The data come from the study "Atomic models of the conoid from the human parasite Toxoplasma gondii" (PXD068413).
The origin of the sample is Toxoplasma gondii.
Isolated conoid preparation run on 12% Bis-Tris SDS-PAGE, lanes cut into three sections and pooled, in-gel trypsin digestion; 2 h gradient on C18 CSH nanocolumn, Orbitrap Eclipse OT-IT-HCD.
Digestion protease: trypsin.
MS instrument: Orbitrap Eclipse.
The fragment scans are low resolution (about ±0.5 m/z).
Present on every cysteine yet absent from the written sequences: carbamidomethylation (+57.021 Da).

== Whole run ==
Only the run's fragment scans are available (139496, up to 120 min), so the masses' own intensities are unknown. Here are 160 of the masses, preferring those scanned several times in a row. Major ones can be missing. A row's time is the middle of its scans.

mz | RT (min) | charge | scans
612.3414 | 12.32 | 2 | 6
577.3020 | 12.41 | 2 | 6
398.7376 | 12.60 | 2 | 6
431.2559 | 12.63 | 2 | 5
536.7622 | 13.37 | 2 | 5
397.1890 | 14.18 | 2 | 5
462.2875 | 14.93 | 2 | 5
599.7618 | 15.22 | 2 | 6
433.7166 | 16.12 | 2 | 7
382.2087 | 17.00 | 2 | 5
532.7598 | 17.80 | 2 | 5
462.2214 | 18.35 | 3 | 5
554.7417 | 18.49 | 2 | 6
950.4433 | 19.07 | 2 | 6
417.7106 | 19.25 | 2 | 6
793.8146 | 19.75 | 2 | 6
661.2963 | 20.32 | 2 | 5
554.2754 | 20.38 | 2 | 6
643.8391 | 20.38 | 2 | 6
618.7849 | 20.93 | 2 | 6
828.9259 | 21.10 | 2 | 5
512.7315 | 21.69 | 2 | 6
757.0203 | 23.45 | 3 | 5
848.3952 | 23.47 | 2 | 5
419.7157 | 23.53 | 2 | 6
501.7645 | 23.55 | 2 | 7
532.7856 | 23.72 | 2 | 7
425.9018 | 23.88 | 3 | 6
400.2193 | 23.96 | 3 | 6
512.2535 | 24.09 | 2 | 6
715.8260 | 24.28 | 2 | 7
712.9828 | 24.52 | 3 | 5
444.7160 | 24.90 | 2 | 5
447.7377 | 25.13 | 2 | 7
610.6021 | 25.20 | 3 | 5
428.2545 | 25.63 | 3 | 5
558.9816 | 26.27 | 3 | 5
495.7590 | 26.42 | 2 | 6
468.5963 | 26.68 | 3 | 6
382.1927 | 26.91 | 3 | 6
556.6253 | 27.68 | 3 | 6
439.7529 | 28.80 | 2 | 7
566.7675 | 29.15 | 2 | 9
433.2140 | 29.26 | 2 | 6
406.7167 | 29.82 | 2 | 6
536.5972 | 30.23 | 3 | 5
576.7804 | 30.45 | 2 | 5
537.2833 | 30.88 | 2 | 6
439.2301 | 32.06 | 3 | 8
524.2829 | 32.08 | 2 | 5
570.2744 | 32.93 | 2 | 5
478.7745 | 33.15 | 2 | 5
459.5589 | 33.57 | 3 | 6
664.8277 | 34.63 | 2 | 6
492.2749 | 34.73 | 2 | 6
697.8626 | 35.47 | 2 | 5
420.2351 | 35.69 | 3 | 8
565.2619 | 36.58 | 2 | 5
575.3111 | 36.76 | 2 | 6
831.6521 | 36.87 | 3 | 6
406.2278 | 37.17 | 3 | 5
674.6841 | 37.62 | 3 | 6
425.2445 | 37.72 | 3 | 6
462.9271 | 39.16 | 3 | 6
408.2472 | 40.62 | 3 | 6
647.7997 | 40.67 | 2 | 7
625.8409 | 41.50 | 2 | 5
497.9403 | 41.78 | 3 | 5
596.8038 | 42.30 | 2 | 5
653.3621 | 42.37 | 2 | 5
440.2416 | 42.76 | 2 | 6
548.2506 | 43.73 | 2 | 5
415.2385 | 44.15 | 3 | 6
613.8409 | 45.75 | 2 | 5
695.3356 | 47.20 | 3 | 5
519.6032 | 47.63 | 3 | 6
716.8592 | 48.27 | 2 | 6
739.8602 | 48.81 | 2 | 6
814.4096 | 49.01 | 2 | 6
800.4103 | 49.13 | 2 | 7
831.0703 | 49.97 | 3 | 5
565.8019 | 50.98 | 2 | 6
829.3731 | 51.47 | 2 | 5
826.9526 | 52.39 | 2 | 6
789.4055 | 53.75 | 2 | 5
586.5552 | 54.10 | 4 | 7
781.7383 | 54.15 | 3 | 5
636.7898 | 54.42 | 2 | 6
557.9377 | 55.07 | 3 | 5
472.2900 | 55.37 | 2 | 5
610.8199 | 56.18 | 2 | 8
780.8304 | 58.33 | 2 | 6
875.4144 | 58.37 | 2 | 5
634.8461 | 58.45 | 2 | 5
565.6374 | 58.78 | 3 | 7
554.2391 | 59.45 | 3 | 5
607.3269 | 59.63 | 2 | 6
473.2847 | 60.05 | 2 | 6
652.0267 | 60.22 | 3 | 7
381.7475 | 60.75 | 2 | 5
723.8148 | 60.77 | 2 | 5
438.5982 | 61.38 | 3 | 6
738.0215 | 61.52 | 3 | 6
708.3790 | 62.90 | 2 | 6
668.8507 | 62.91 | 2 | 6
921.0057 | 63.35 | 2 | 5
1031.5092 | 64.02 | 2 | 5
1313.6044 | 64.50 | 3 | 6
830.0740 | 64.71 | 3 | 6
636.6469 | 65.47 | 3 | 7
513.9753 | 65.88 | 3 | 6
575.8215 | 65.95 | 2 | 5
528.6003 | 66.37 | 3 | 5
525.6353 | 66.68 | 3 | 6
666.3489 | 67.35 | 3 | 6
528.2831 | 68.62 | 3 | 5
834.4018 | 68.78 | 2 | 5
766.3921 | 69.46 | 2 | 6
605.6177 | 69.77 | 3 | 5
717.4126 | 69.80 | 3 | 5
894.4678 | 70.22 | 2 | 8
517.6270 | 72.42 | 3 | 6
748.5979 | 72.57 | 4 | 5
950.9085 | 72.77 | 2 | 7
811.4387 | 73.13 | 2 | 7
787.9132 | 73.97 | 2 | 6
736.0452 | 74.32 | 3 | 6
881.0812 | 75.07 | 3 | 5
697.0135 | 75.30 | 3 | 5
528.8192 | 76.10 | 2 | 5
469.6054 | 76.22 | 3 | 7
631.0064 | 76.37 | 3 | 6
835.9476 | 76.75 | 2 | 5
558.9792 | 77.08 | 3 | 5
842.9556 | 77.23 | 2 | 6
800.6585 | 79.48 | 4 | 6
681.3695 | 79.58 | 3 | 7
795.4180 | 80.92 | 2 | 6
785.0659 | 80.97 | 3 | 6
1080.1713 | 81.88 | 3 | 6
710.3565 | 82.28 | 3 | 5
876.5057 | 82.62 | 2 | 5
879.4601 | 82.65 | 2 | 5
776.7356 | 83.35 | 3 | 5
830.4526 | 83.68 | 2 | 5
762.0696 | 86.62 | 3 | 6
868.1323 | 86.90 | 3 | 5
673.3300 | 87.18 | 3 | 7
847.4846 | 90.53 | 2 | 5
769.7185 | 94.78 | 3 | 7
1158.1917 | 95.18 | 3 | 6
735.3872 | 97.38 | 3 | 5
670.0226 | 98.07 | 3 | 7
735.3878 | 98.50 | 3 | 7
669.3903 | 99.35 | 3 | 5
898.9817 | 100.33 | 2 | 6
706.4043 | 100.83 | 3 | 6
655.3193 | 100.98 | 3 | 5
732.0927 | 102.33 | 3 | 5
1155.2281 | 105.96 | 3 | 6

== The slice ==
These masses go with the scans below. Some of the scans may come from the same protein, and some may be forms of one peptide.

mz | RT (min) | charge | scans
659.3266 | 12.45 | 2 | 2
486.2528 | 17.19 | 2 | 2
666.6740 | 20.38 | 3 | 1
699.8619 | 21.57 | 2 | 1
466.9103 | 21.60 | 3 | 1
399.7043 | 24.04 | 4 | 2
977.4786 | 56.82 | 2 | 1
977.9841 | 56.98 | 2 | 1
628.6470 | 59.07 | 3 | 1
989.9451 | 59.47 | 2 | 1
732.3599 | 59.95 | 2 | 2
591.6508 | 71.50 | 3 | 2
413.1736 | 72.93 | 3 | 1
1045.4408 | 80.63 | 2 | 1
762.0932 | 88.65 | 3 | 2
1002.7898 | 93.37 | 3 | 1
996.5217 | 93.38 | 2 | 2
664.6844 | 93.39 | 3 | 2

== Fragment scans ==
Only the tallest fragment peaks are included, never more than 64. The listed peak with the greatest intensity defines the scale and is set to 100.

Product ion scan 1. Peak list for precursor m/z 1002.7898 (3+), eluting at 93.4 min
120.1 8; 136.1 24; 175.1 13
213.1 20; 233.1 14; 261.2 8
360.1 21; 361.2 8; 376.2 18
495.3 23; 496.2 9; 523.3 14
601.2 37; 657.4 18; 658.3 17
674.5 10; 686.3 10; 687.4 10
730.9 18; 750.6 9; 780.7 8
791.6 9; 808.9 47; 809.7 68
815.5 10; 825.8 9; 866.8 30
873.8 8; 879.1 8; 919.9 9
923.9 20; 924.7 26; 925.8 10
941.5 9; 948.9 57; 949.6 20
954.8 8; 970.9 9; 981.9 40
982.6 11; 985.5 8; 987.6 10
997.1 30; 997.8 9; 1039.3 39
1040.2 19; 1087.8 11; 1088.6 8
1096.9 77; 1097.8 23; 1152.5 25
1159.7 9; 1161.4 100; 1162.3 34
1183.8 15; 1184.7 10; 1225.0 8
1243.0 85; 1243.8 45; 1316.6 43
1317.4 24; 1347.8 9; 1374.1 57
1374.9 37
Putative IDs:
1. YPDFYEDDDDDGVFIPRPGEAFLASR | 0.99
From: Uncharacterized protein (TGME49_217688, S8FZU9)
What each peak is:
  120.1 imm F
  136.1 imm Y
  175.1 y1
  233.1 a2
  261.2 b2
  376.2 b3
  495.3 a4
  523.3 b4
  601.2 y11^2+
  657.4 y12^2+
  686.3 b5
  730.9 y13^2+
  780.7 y14^2+
  808.9 y15^2+
  815.5 b6
  866.8 y16^2+
  923.9 y17^2+
  948.9 y25^3+
  981.9 y18^2+
  997.1 precursor-H2O^3+
  1039.3 y19^2+
  1096.9 y20^2+
  1161.4 y21^2+
  1243.0 y22^2+
  1316.6 y23^2+
  1374.1 y24^2+

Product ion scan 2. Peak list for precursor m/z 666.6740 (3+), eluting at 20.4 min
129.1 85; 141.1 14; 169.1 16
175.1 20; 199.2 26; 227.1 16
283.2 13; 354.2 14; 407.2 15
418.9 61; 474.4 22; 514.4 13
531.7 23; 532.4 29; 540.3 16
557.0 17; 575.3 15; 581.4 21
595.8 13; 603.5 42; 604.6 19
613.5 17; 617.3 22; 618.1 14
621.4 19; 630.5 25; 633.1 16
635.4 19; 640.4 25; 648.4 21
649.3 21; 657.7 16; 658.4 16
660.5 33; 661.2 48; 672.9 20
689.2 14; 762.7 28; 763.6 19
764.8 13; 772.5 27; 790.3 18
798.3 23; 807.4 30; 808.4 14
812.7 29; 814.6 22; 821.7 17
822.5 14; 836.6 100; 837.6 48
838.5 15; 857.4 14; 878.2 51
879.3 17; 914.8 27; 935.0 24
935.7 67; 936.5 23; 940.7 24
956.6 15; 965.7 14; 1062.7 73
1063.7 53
Putative IDs:
1. KNCAFGEKPEPVNTHLR as its M+1 isotope | 0.99
From: Ribosomal protein RPS15 (TGRH88_024580, A0A7J6K8A0)
What each peak is:
  175.1 y1
  418.9 y7^2+
  474.4 b4 or y8-H2O^2+
  581.4 b10^2+
  595.8 y10^2+
  621.4 b5
  640.4 y5
  689.2 y12^2+
  762.7 y13^2+
  798.3 y14^2+
  807.4 b7
  808.4 b7 13C
  836.6 y7
  837.6 y7 13C
  878.2 y15^2+
  935.0 y16^2+
  965.7 y8
  1062.7 y9
  1063.7 y9 13C

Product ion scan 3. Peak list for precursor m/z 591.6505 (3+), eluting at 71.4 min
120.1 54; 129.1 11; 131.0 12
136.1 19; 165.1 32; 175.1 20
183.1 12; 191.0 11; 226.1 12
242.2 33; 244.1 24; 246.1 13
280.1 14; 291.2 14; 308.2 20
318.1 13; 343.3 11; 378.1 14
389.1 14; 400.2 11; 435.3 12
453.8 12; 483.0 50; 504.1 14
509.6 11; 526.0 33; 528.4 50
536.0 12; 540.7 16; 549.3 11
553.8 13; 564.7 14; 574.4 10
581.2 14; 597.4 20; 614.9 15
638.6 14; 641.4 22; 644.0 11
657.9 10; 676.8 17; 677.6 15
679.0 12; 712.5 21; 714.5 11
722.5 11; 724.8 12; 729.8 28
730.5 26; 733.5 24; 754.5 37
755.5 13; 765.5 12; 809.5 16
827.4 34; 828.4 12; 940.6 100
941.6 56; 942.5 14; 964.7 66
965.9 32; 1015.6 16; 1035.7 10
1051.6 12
Putative IDs:
1. FCLDDSAPLILQKPR | 0.99
From: Uncharacterized protein (TGME49_217688, S8FZU9)
What each peak is:
  120.1 imm F
  175.1 y1
  280.1 a2
  308.2 b2
  400.2 y3
  453.8 b8^2+
  483.0 y8^2+
  528.4 y4
  641.4 y5
  676.8 y12^2+
  733.5 y13^2+
  754.5 y6
  755.5 y6 13C
  964.7 y8
  965.9 y8 13C
  1035.7 y9

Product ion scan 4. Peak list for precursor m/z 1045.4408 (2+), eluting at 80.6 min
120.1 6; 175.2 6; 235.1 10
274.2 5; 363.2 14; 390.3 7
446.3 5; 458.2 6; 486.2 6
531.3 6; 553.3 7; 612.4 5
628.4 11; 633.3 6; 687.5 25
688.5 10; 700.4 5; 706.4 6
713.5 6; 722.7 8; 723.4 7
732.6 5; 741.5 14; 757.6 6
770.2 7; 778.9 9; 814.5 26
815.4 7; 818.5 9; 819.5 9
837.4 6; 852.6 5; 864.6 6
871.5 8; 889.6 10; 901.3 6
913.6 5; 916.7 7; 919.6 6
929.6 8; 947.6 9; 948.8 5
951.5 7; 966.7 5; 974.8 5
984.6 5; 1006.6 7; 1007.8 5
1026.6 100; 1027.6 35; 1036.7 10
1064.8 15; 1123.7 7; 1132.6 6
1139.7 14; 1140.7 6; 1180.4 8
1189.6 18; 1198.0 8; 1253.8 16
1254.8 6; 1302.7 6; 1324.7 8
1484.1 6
Putative IDs:
1. DFGTDDDANLPDGGFGSFSR | 0.99
From: Uncharacterized protein (TGME49_217688, S8FZU9)
What each peak is:
  175.2 y1
  235.1 a2
  553.3 y5
  633.3 b6-H2O
  700.4 y6
  757.6 y7
  814.5 y8
  815.4 y8 13C
  837.4 b8
  929.6 y9
  951.5 b9
  1026.6 y10
  1027.6 y10 13C
  1036.7 precursor-H2O^2+
  1139.7 y11
  1140.7 y11 13C
  1253.8 y12
  1254.8 y12 13C
  1324.7 y13

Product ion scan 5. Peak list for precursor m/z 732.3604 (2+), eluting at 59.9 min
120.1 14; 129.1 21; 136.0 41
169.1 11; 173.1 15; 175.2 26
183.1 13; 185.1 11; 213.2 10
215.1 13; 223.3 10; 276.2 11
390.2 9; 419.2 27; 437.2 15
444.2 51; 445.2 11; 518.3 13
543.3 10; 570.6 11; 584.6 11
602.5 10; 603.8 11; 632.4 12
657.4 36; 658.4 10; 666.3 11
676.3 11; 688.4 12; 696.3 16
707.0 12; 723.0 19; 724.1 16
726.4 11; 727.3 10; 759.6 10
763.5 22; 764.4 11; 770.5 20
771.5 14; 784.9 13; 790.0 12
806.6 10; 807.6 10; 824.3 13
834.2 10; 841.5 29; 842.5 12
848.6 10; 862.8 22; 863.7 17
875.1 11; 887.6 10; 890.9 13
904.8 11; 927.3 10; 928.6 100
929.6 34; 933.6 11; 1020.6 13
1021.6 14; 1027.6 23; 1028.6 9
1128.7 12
Putative IDs:
1. DGYTVSALNVPGDR | 0.99
From: Uncharacterized protein (TGME49_217688, S8FZU9)
What each peak is:
  136.0 imm Y
  173.1 b2
  175.2 y1
  419.2 b4-H2O
  437.2 b4
  444.2 y4
  445.2 y4 13C
  518.3 b5-H2O
  543.3 y5
  657.4 y6
  658.4 y6 13C
  676.3 b7-H2O
  770.5 y7
  841.5 y8
  842.5 y8 13C
  928.6 y9
  929.6 y9 13C
  1020.6 b10
  1027.6 y10
  1028.6 y10 13C
  1128.7 y11

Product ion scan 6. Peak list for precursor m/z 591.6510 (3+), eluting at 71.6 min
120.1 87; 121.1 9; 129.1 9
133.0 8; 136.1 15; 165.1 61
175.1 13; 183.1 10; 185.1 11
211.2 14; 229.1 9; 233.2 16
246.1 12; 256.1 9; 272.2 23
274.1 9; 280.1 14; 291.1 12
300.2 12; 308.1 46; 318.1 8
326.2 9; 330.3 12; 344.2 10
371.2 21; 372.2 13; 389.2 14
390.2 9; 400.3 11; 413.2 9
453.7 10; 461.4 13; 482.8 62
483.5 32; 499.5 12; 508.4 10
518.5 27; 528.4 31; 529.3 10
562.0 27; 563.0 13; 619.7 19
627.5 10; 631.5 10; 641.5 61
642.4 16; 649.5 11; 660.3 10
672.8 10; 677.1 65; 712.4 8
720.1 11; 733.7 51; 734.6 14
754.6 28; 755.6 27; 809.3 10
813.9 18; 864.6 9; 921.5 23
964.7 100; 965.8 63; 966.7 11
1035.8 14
The same precursor as scan 3 and at about the same time. Recurring here: scan 3's y4, y5, y6, y8, y8^2+, y9, y12^2+ and y13^2+.
Putative IDs:
1. FCLDDSAPLILQKPR | 0.99
From: Uncharacterized protein (TGME49_217688, S8FZU9)
What each peak is:
  120.1 imm F
  175.1 y1
  272.2 y2
  280.1 a2
  308.1 b2
  400.3 y3
  453.7 b8^2+
  482.8 y8^2+
  518.5 y9^2+
  528.4 y4
  529.3 y4 13C
  562.0 y10^2+
  619.7 y11^2+
  641.5 y5
  642.4 y5 13C
  677.1 y12^2+
  733.7 y13^2+
  754.6 y6
  809.3 b7
  964.7 y8
  965.8 y8 13C
  1035.8 y9

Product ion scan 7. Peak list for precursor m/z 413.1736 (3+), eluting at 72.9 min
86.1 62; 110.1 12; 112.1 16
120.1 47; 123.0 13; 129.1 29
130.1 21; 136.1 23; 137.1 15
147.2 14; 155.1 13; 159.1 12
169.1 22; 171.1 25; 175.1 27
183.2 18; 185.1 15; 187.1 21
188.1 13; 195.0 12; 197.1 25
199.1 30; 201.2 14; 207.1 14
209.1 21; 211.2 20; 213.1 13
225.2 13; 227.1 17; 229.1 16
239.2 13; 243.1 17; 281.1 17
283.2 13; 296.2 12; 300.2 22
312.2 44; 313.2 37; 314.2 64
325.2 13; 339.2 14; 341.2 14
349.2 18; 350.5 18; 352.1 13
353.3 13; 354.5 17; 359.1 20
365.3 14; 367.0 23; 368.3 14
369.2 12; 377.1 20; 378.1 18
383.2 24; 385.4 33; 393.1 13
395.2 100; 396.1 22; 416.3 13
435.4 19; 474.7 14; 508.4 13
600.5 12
Putative IDs: no peptide assigned

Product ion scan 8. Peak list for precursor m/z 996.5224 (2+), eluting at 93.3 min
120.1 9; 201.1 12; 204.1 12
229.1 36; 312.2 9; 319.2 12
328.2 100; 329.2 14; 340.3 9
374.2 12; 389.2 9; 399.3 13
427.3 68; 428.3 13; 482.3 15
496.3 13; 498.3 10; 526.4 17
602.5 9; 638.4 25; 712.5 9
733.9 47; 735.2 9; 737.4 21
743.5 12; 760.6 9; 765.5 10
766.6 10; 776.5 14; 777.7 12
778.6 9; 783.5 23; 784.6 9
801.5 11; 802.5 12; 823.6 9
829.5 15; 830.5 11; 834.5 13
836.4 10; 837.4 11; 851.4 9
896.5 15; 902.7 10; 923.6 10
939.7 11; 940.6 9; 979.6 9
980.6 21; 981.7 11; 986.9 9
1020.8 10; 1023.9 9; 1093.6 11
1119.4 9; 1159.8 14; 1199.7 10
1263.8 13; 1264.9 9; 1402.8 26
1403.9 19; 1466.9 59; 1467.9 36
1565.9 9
Putative IDs:
1. DLVVVPEM[+15.9949]IGSVVGVYN[+0.9840]GK | 0.99
From: Ribosomal protein RPS15 (TGRH88_024580, A0A7J6K8A0)
What each peak is:
  201.1 a2
  204.1 y2
  229.1 b2
  319.2 y3
  328.2 b3
  399.3 a4
  427.3 b4
  428.3 b4 13C
  482.3 y4
  498.3 a5
  526.4 b5
  638.4 y6
  733.9 y14^2+
  737.4 y7
  783.5 y15^2+
  836.4 y8
  923.6 y9
  980.6 y10
  981.7 y10 13C
  1093.6 y11
  1466.9 y14
  1467.9 y14 13C
  1565.9 y15

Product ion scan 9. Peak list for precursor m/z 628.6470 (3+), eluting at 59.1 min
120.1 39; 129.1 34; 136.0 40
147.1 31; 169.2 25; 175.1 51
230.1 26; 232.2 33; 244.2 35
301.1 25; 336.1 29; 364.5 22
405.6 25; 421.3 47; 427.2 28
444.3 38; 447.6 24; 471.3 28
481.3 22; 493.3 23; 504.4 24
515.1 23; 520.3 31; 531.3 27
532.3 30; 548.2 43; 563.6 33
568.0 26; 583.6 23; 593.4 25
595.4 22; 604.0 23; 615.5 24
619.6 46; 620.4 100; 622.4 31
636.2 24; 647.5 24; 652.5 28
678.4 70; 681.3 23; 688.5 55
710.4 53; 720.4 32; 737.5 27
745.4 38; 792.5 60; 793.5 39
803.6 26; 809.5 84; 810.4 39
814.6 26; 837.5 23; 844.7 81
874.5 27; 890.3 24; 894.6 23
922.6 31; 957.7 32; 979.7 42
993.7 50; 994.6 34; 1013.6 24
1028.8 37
Putative IDs:
1. LSGHEGEVLAVNFSPDGR | 0.99
From: U5 snRNP-specific protein (TGME49_310860, A0A125YQE6)
What each peak is:
  120.1 imm F
  175.1 y1
  230.1 a3
  232.2 y2
  405.6 b8^2+
  427.2 y4-NH3
  444.3 y4
  531.3 y5
  604.0 b12^2+
  652.5 y12^2+
  678.4 y6
  681.3 y13^2+
  710.4 b7
  745.4 y14^2+
  792.5 y7
  793.5 y7 13C
  809.5 b8
  810.4 b8 13C
  874.5 y8-NH3
  922.6 b9

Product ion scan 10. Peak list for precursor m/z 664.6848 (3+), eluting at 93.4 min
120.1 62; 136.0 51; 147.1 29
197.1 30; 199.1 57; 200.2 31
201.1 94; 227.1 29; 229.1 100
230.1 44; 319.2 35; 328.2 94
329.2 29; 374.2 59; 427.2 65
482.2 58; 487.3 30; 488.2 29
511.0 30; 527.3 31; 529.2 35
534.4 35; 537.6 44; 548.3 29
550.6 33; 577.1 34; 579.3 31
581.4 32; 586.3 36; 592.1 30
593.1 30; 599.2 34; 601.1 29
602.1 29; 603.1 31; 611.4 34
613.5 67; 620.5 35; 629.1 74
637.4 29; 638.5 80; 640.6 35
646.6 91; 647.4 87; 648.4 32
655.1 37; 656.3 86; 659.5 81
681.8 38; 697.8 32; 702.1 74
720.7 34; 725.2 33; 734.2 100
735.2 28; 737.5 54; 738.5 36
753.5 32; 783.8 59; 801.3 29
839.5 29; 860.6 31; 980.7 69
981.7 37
The same neutral mass as scan 8, in a different charge state and at about the same time. Recurring here: that scan's b2, b3, b4, y3, y4, y6, y7 and y14^2+.
Putative IDs:
1. DLVVVPEM[+15.9949]IGSVVGVYN[+0.9840]GK | 0.95
From: Ribosomal protein RPS15 (TGRH88_024580, A0A7J6K8A0)
What each peak is:
  136.0 imm Y
  147.1 y1
  201.1 a2
  229.1 b2
  319.2 y3
  328.2 b3
  427.2 b4
  482.2 y4
  581.4 y5
  638.5 y6
  734.2 y14^2+
  737.5 y7

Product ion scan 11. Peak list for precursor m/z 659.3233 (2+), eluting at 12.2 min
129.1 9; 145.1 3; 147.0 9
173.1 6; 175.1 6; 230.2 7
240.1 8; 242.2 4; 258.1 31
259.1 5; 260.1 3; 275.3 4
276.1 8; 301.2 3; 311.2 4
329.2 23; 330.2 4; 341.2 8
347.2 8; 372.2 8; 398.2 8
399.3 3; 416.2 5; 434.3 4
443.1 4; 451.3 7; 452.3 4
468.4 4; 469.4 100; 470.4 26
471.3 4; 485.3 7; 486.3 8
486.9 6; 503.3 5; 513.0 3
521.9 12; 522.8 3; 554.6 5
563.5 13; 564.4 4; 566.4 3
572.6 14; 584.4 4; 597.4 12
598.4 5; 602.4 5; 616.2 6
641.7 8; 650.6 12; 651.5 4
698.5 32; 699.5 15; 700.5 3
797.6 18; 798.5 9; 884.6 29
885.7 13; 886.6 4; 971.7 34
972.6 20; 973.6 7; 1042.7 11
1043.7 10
Putative IDs: none found

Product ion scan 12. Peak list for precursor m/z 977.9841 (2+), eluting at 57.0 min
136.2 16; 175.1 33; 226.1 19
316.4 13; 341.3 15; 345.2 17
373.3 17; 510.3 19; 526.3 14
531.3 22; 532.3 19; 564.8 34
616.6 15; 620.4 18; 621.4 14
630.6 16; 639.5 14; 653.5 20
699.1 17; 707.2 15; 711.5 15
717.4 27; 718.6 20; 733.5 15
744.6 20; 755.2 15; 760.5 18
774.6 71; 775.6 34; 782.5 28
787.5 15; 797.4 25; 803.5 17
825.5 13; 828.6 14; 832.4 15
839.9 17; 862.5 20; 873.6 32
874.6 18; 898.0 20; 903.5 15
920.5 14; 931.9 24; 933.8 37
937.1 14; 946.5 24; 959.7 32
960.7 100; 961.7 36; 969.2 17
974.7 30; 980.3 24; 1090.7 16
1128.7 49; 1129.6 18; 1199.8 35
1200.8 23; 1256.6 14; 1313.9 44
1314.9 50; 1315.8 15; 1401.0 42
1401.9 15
Putative IDs:
1. STSDYSGGPQTVGSVSVGLR as its M+1 isotope | 0.99
From: Uncharacterized protein (TGME49_217688, S8FZU9)
What each peak is:
  136.2 imm Y
  175.1 y1
  345.2 y3
  373.3 b4-H2O
  526.3 a5
  531.3 y5
  630.6 y6
  717.4 y7
  755.2 b8
  774.6 y8
  775.6 y8 13C
  782.5 y16^2+
  839.9 y17^2+
  873.6 y9
  874.6 y9 13C
  933.8 y19^2+
  974.7 y10
  980.3 b10
  1199.8 y12
  1200.8 y12 13C
  1256.6 y13
  1313.9 y14
  1401.0 y15
  1401.9 y15 13C

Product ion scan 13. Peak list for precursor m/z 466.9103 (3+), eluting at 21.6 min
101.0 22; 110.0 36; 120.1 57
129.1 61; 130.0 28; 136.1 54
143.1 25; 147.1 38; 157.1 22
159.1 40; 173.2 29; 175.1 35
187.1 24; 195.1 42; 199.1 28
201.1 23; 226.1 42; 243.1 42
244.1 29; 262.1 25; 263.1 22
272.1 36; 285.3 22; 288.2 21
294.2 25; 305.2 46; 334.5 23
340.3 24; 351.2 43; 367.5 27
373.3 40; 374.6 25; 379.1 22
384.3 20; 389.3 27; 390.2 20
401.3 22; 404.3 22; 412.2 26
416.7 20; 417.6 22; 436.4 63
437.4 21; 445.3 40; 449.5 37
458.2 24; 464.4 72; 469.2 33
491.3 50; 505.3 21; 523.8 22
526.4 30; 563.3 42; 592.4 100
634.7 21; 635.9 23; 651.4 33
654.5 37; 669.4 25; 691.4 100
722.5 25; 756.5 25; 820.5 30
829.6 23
Putative IDs:
1. GHVGIVNACSVASK | 0.99
From: U5 snRNP-specific protein (TGME49_310860, A0A125YQE6)
What each peak is:
  110.0 imm H
  129.1 y1-H2O
  147.1 y1
  195.1 b2
  288.2 y3-NH3
  294.2 b3
  305.2 y3
  351.2 b4
  404.3 y4
  464.4 b5
  491.3 y5
  563.3 b6
  651.4 y6
  722.5 y7

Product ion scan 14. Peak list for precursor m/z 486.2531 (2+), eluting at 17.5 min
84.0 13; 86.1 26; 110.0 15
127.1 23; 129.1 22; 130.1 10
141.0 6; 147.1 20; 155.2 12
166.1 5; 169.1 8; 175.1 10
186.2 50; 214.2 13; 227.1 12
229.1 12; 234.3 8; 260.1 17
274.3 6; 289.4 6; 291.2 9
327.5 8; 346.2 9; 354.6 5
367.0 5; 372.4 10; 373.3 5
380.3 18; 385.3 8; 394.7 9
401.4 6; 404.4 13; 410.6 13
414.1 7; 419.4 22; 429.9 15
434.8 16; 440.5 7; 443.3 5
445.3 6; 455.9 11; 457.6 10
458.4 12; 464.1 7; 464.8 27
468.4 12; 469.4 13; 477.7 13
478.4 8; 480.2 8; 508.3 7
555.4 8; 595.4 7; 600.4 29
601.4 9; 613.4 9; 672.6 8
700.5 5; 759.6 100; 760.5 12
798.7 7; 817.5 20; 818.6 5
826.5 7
Putative IDs:
1. GPGCPVIGSK | 0.99
From: Uncharacterized protein (TGME49_217688, S8FZU9)
What each peak is:
  86.1 imm L/I
  129.1 y1-H2O
  147.1 y1
  155.2 b2
  234.3 y2
  291.2 y3
  404.4 y4
  469.4 b5
  600.4 y6
  601.4 y6 13C
  817.5 y8
  818.6 y8 13C

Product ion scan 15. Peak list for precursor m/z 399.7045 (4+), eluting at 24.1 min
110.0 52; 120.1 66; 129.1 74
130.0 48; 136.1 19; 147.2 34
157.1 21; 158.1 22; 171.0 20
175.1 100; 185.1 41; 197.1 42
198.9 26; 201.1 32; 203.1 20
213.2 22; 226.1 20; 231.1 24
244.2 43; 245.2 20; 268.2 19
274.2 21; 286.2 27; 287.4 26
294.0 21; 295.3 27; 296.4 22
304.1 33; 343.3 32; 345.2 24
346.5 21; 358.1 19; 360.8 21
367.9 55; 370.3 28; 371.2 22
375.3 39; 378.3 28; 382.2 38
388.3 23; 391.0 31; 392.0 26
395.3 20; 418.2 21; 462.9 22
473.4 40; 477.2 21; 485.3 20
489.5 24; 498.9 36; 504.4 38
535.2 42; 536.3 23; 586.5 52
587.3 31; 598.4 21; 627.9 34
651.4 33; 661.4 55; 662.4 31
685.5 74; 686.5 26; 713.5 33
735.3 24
Putative IDs: no peptide assigned

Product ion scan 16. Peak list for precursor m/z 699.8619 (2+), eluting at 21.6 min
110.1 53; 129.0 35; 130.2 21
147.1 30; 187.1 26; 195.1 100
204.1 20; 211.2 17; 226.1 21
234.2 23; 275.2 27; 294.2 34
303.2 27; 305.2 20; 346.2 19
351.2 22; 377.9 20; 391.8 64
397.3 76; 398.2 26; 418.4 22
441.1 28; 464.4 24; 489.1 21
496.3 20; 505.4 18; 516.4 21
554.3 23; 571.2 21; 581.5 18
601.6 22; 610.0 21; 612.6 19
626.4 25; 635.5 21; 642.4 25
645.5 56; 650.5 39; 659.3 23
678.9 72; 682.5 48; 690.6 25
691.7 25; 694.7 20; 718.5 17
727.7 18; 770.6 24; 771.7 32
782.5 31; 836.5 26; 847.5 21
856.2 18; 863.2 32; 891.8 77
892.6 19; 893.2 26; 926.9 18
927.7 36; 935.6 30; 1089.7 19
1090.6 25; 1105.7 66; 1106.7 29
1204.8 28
The same neutral mass as scan 13, at another charge and at about the same time. Shared peaks include scan 13's b2, b3, b4, b5, y1 and y3.
Putative IDs:
1. GHVGIVNACSVASK | 0.99
From: U5 snRNP-specific protein (TGME49_310860, A0A125YQE6)
What each peak is:
  110.1 imm H
  129.0 y1-H2O
  147.1 y1
  195.1 b2
  234.2 y2
  294.2 b3
  305.2 y3
  351.2 b4
  464.4 b5
  659.3 b7-H2O
  836.5 y8
  935.6 y9
  1105.7 y11
  1106.7 y11 13C
  1204.8 y12

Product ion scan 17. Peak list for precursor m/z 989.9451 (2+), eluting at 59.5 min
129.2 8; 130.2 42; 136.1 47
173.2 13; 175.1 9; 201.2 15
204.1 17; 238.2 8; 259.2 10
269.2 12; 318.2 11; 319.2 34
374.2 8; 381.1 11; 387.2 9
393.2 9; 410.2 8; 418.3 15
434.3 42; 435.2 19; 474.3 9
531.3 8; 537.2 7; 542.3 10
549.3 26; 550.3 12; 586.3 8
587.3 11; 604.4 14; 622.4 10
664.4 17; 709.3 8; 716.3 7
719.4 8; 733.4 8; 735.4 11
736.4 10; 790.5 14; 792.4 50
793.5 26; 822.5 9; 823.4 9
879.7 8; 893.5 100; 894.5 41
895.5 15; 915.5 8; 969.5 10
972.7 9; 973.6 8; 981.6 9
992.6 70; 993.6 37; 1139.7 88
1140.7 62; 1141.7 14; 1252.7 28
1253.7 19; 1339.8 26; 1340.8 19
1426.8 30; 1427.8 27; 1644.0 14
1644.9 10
Putative IDs:
1. ATYGCSSLFVTGADDGTTR | 0.99
From: U5 snRNP-specific protein (TGME49_310860, A0A125YQE6)
What each peak is:
  136.1 imm Y
  173.2 b2
  175.1 y1
  259.2 y2-NH3
  318.2 b3-H2O
  393.2 b4
  434.3 y4
  531.3 y5-H2O
  549.3 y5
  550.3 y5 13C
  622.4 b6-H2O
  664.4 y6
  709.3 b7-H2O
  735.4 y7
  792.4 y8
  793.5 y8 13C
  822.5 b8-H2O or y16^2+
  893.5 y9
  894.5 y9 13C
  969.5 b9-H2O
  992.6 y10
  993.6 y10 13C
  1139.7 y11
  1140.7 y11 13C
  1252.7 y12
  1253.7 y12 13C
  1339.8 y13
  1340.8 y13 13C
  1426.8 y14
  1427.8 y14 13C

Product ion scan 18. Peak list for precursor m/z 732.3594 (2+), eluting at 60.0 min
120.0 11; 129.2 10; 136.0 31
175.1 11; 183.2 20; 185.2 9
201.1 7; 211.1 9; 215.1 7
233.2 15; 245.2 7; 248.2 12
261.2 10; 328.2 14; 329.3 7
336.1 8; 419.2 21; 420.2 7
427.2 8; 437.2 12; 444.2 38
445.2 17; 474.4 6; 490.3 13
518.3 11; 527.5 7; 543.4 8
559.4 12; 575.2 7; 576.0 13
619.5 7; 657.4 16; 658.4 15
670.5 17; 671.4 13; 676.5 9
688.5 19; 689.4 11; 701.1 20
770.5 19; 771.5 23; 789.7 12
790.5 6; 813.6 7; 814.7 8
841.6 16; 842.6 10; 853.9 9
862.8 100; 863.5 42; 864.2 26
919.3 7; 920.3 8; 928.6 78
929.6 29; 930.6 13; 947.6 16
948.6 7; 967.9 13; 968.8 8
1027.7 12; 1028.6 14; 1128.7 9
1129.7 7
Same precursor as scan 5 and at about the same time. The peaks in common include scan 5's y4, y5, y6, y7, y8, y9, y10 and y11.
Putative IDs:
1. DGYTVSALNVPGDR | 0.99
From: Uncharacterized protein (TGME49_217688, S8FZU9)
What each peak is:
  136.0 imm Y
  175.1 y1
  336.1 b3
  419.2 b4-H2O
  420.2 b4-H2O 13C
  427.2 y4-NH3
  437.2 b4
  444.2 y4
  518.3 b5-H2O
  543.4 y5
  657.4 y6
  770.5 y7
  841.6 y8
  842.6 y8 13C
  928.6 y9
  929.6 y9 13C
  1027.7 y10
  1128.7 y11
  1129.7 y11 13C

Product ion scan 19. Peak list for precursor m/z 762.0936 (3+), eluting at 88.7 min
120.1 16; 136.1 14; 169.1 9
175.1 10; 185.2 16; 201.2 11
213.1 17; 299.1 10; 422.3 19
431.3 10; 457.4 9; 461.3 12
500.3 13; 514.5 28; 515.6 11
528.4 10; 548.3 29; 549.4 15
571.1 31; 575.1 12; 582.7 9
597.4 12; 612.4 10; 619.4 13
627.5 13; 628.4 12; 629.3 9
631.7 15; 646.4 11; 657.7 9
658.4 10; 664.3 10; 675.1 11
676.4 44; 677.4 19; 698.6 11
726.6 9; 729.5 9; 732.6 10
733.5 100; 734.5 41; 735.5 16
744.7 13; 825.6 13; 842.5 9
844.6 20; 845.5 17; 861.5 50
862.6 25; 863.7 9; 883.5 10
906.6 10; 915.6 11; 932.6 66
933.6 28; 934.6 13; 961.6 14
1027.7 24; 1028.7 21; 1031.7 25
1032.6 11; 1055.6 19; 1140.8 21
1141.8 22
Putative IDs: no reliable match

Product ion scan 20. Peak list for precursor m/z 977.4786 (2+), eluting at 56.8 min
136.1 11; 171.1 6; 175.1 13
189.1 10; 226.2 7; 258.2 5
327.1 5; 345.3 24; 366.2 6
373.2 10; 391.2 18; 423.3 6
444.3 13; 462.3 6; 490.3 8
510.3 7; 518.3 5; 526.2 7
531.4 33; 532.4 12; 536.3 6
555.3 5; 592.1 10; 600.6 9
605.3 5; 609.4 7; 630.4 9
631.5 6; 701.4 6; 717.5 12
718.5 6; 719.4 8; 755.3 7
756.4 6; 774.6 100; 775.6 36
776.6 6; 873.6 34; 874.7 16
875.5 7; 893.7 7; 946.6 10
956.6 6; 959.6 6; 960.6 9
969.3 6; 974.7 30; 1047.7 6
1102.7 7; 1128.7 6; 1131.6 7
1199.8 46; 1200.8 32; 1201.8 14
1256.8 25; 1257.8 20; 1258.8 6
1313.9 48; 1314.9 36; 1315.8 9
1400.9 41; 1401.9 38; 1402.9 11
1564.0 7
Putative IDs:
1. STSDYSGGPQTVGSVSVGLR | 0.99
From: Uncharacterized protein (TGME49_217688, S8FZU9)
What each peak is:
  136.1 imm Y
  171.1 b2-H2O
  175.1 y1
  189.1 b2
  258.2 b3-H2O
  345.3 y3
  373.2 b4-H2O
  391.2 b4
  444.3 y4
  526.2 a5
  531.4 y5
  532.4 y5 13C
  536.3 b5-H2O
  600.6 y12^2+
  630.4 y6
  717.5 y7
  718.5 y7 13C
  755.3 b8
  774.6 y8
  775.6 y8 13C
  873.6 y9
  874.7 y9 13C
  956.6 y10-H2O
  974.7 y10
  1102.7 y11
  1199.8 y12
  1200.8 y12 13C
  1256.8 y13
  1257.8 y13 13C
  1313.9 y14
  1314.9 y14 13C
  1400.9 y15
  1401.9 y15 13C
  1564.0 y16

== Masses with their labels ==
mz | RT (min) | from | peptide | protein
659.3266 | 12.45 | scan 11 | unassigned | -
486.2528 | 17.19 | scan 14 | GPGCPVIGSK | Uncharacterized protein (S8FZU9)
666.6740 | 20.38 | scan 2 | KNCAFGEKPEPVNTHLR as its M+1 isotope | Ribosomal protein RPS15 (A0A7J6K8A0)
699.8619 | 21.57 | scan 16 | GHVGIVNACSVASK | U5 snRNP-specific protein (A0A125YQE6)
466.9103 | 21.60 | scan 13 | GHVGIVNACSVASK | U5 snRNP-specific protein (A0A125YQE6)
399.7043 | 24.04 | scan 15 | unassigned | -
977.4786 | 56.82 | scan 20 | STSDYSGGPQTVGSVSVGLR | Uncharacterized protein (S8FZU9)
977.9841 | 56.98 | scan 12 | STSDYSGGPQTVGSVSVGLR as its M+1 isotope | Uncharacterized protein (S8FZU9)
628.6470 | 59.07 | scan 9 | LSGHEGEVLAVNFSPDGR | U5 snRNP-specific protein (A0A125YQE6)
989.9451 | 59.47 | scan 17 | ATYGCSSLFVTGADDGTTR | U5 snRNP-specific protein (A0A125YQE6)
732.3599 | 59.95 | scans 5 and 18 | DGYTVSALNVPGDR | Uncharacterized protein (S8FZU9)
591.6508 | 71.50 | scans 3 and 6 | FCLDDSAPLILQKPR | Uncharacterized protein (S8FZU9)
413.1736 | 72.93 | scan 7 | unassigned | -
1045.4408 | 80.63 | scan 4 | DFGTDDDANLPDGGFGSFSR | Uncharacterized protein (S8FZU9)
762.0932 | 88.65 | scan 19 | unassigned | -
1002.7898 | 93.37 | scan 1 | YPDFYEDDDDDGVFIPRPGEAFLASR | Uncharacterized protein (S8FZU9)
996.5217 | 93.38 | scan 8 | DLVVVPEM[+15.9949]IGSVVGVYN[+0.9840]GK | Ribosomal protein RPS15 (A0A7J6K8A0)
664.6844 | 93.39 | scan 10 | DLVVVPEM[+15.9949]IGSVVGVYN[+0.9840]GK | Ribosomal protein RPS15 (A0A7J6K8A0)

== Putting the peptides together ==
- Scans 1, 3, 4, 5, 6, 12, 14, 18 and 20: 6 peptides of Uncharacterized protein (TGME49_217688, S8FZU9). These scans cover residues 429-442, 502-537, 555-569 and 601-640 of its 785 residues.
- Scans 2, 8 and 10: 2 peptides of Ribosomal protein RPS15 (TGRH88_024580, A0A7J6K8A0). These scans cover residues 70-105 of its 150 residues.
- Scans 9, 13, 16 and 17: 3 peptides of U5 snRNP-specific protein (TGME49_310860, A0A125YQE6). These scans cover residues 47-64, 134-147 and 156-174 of its 367 residues.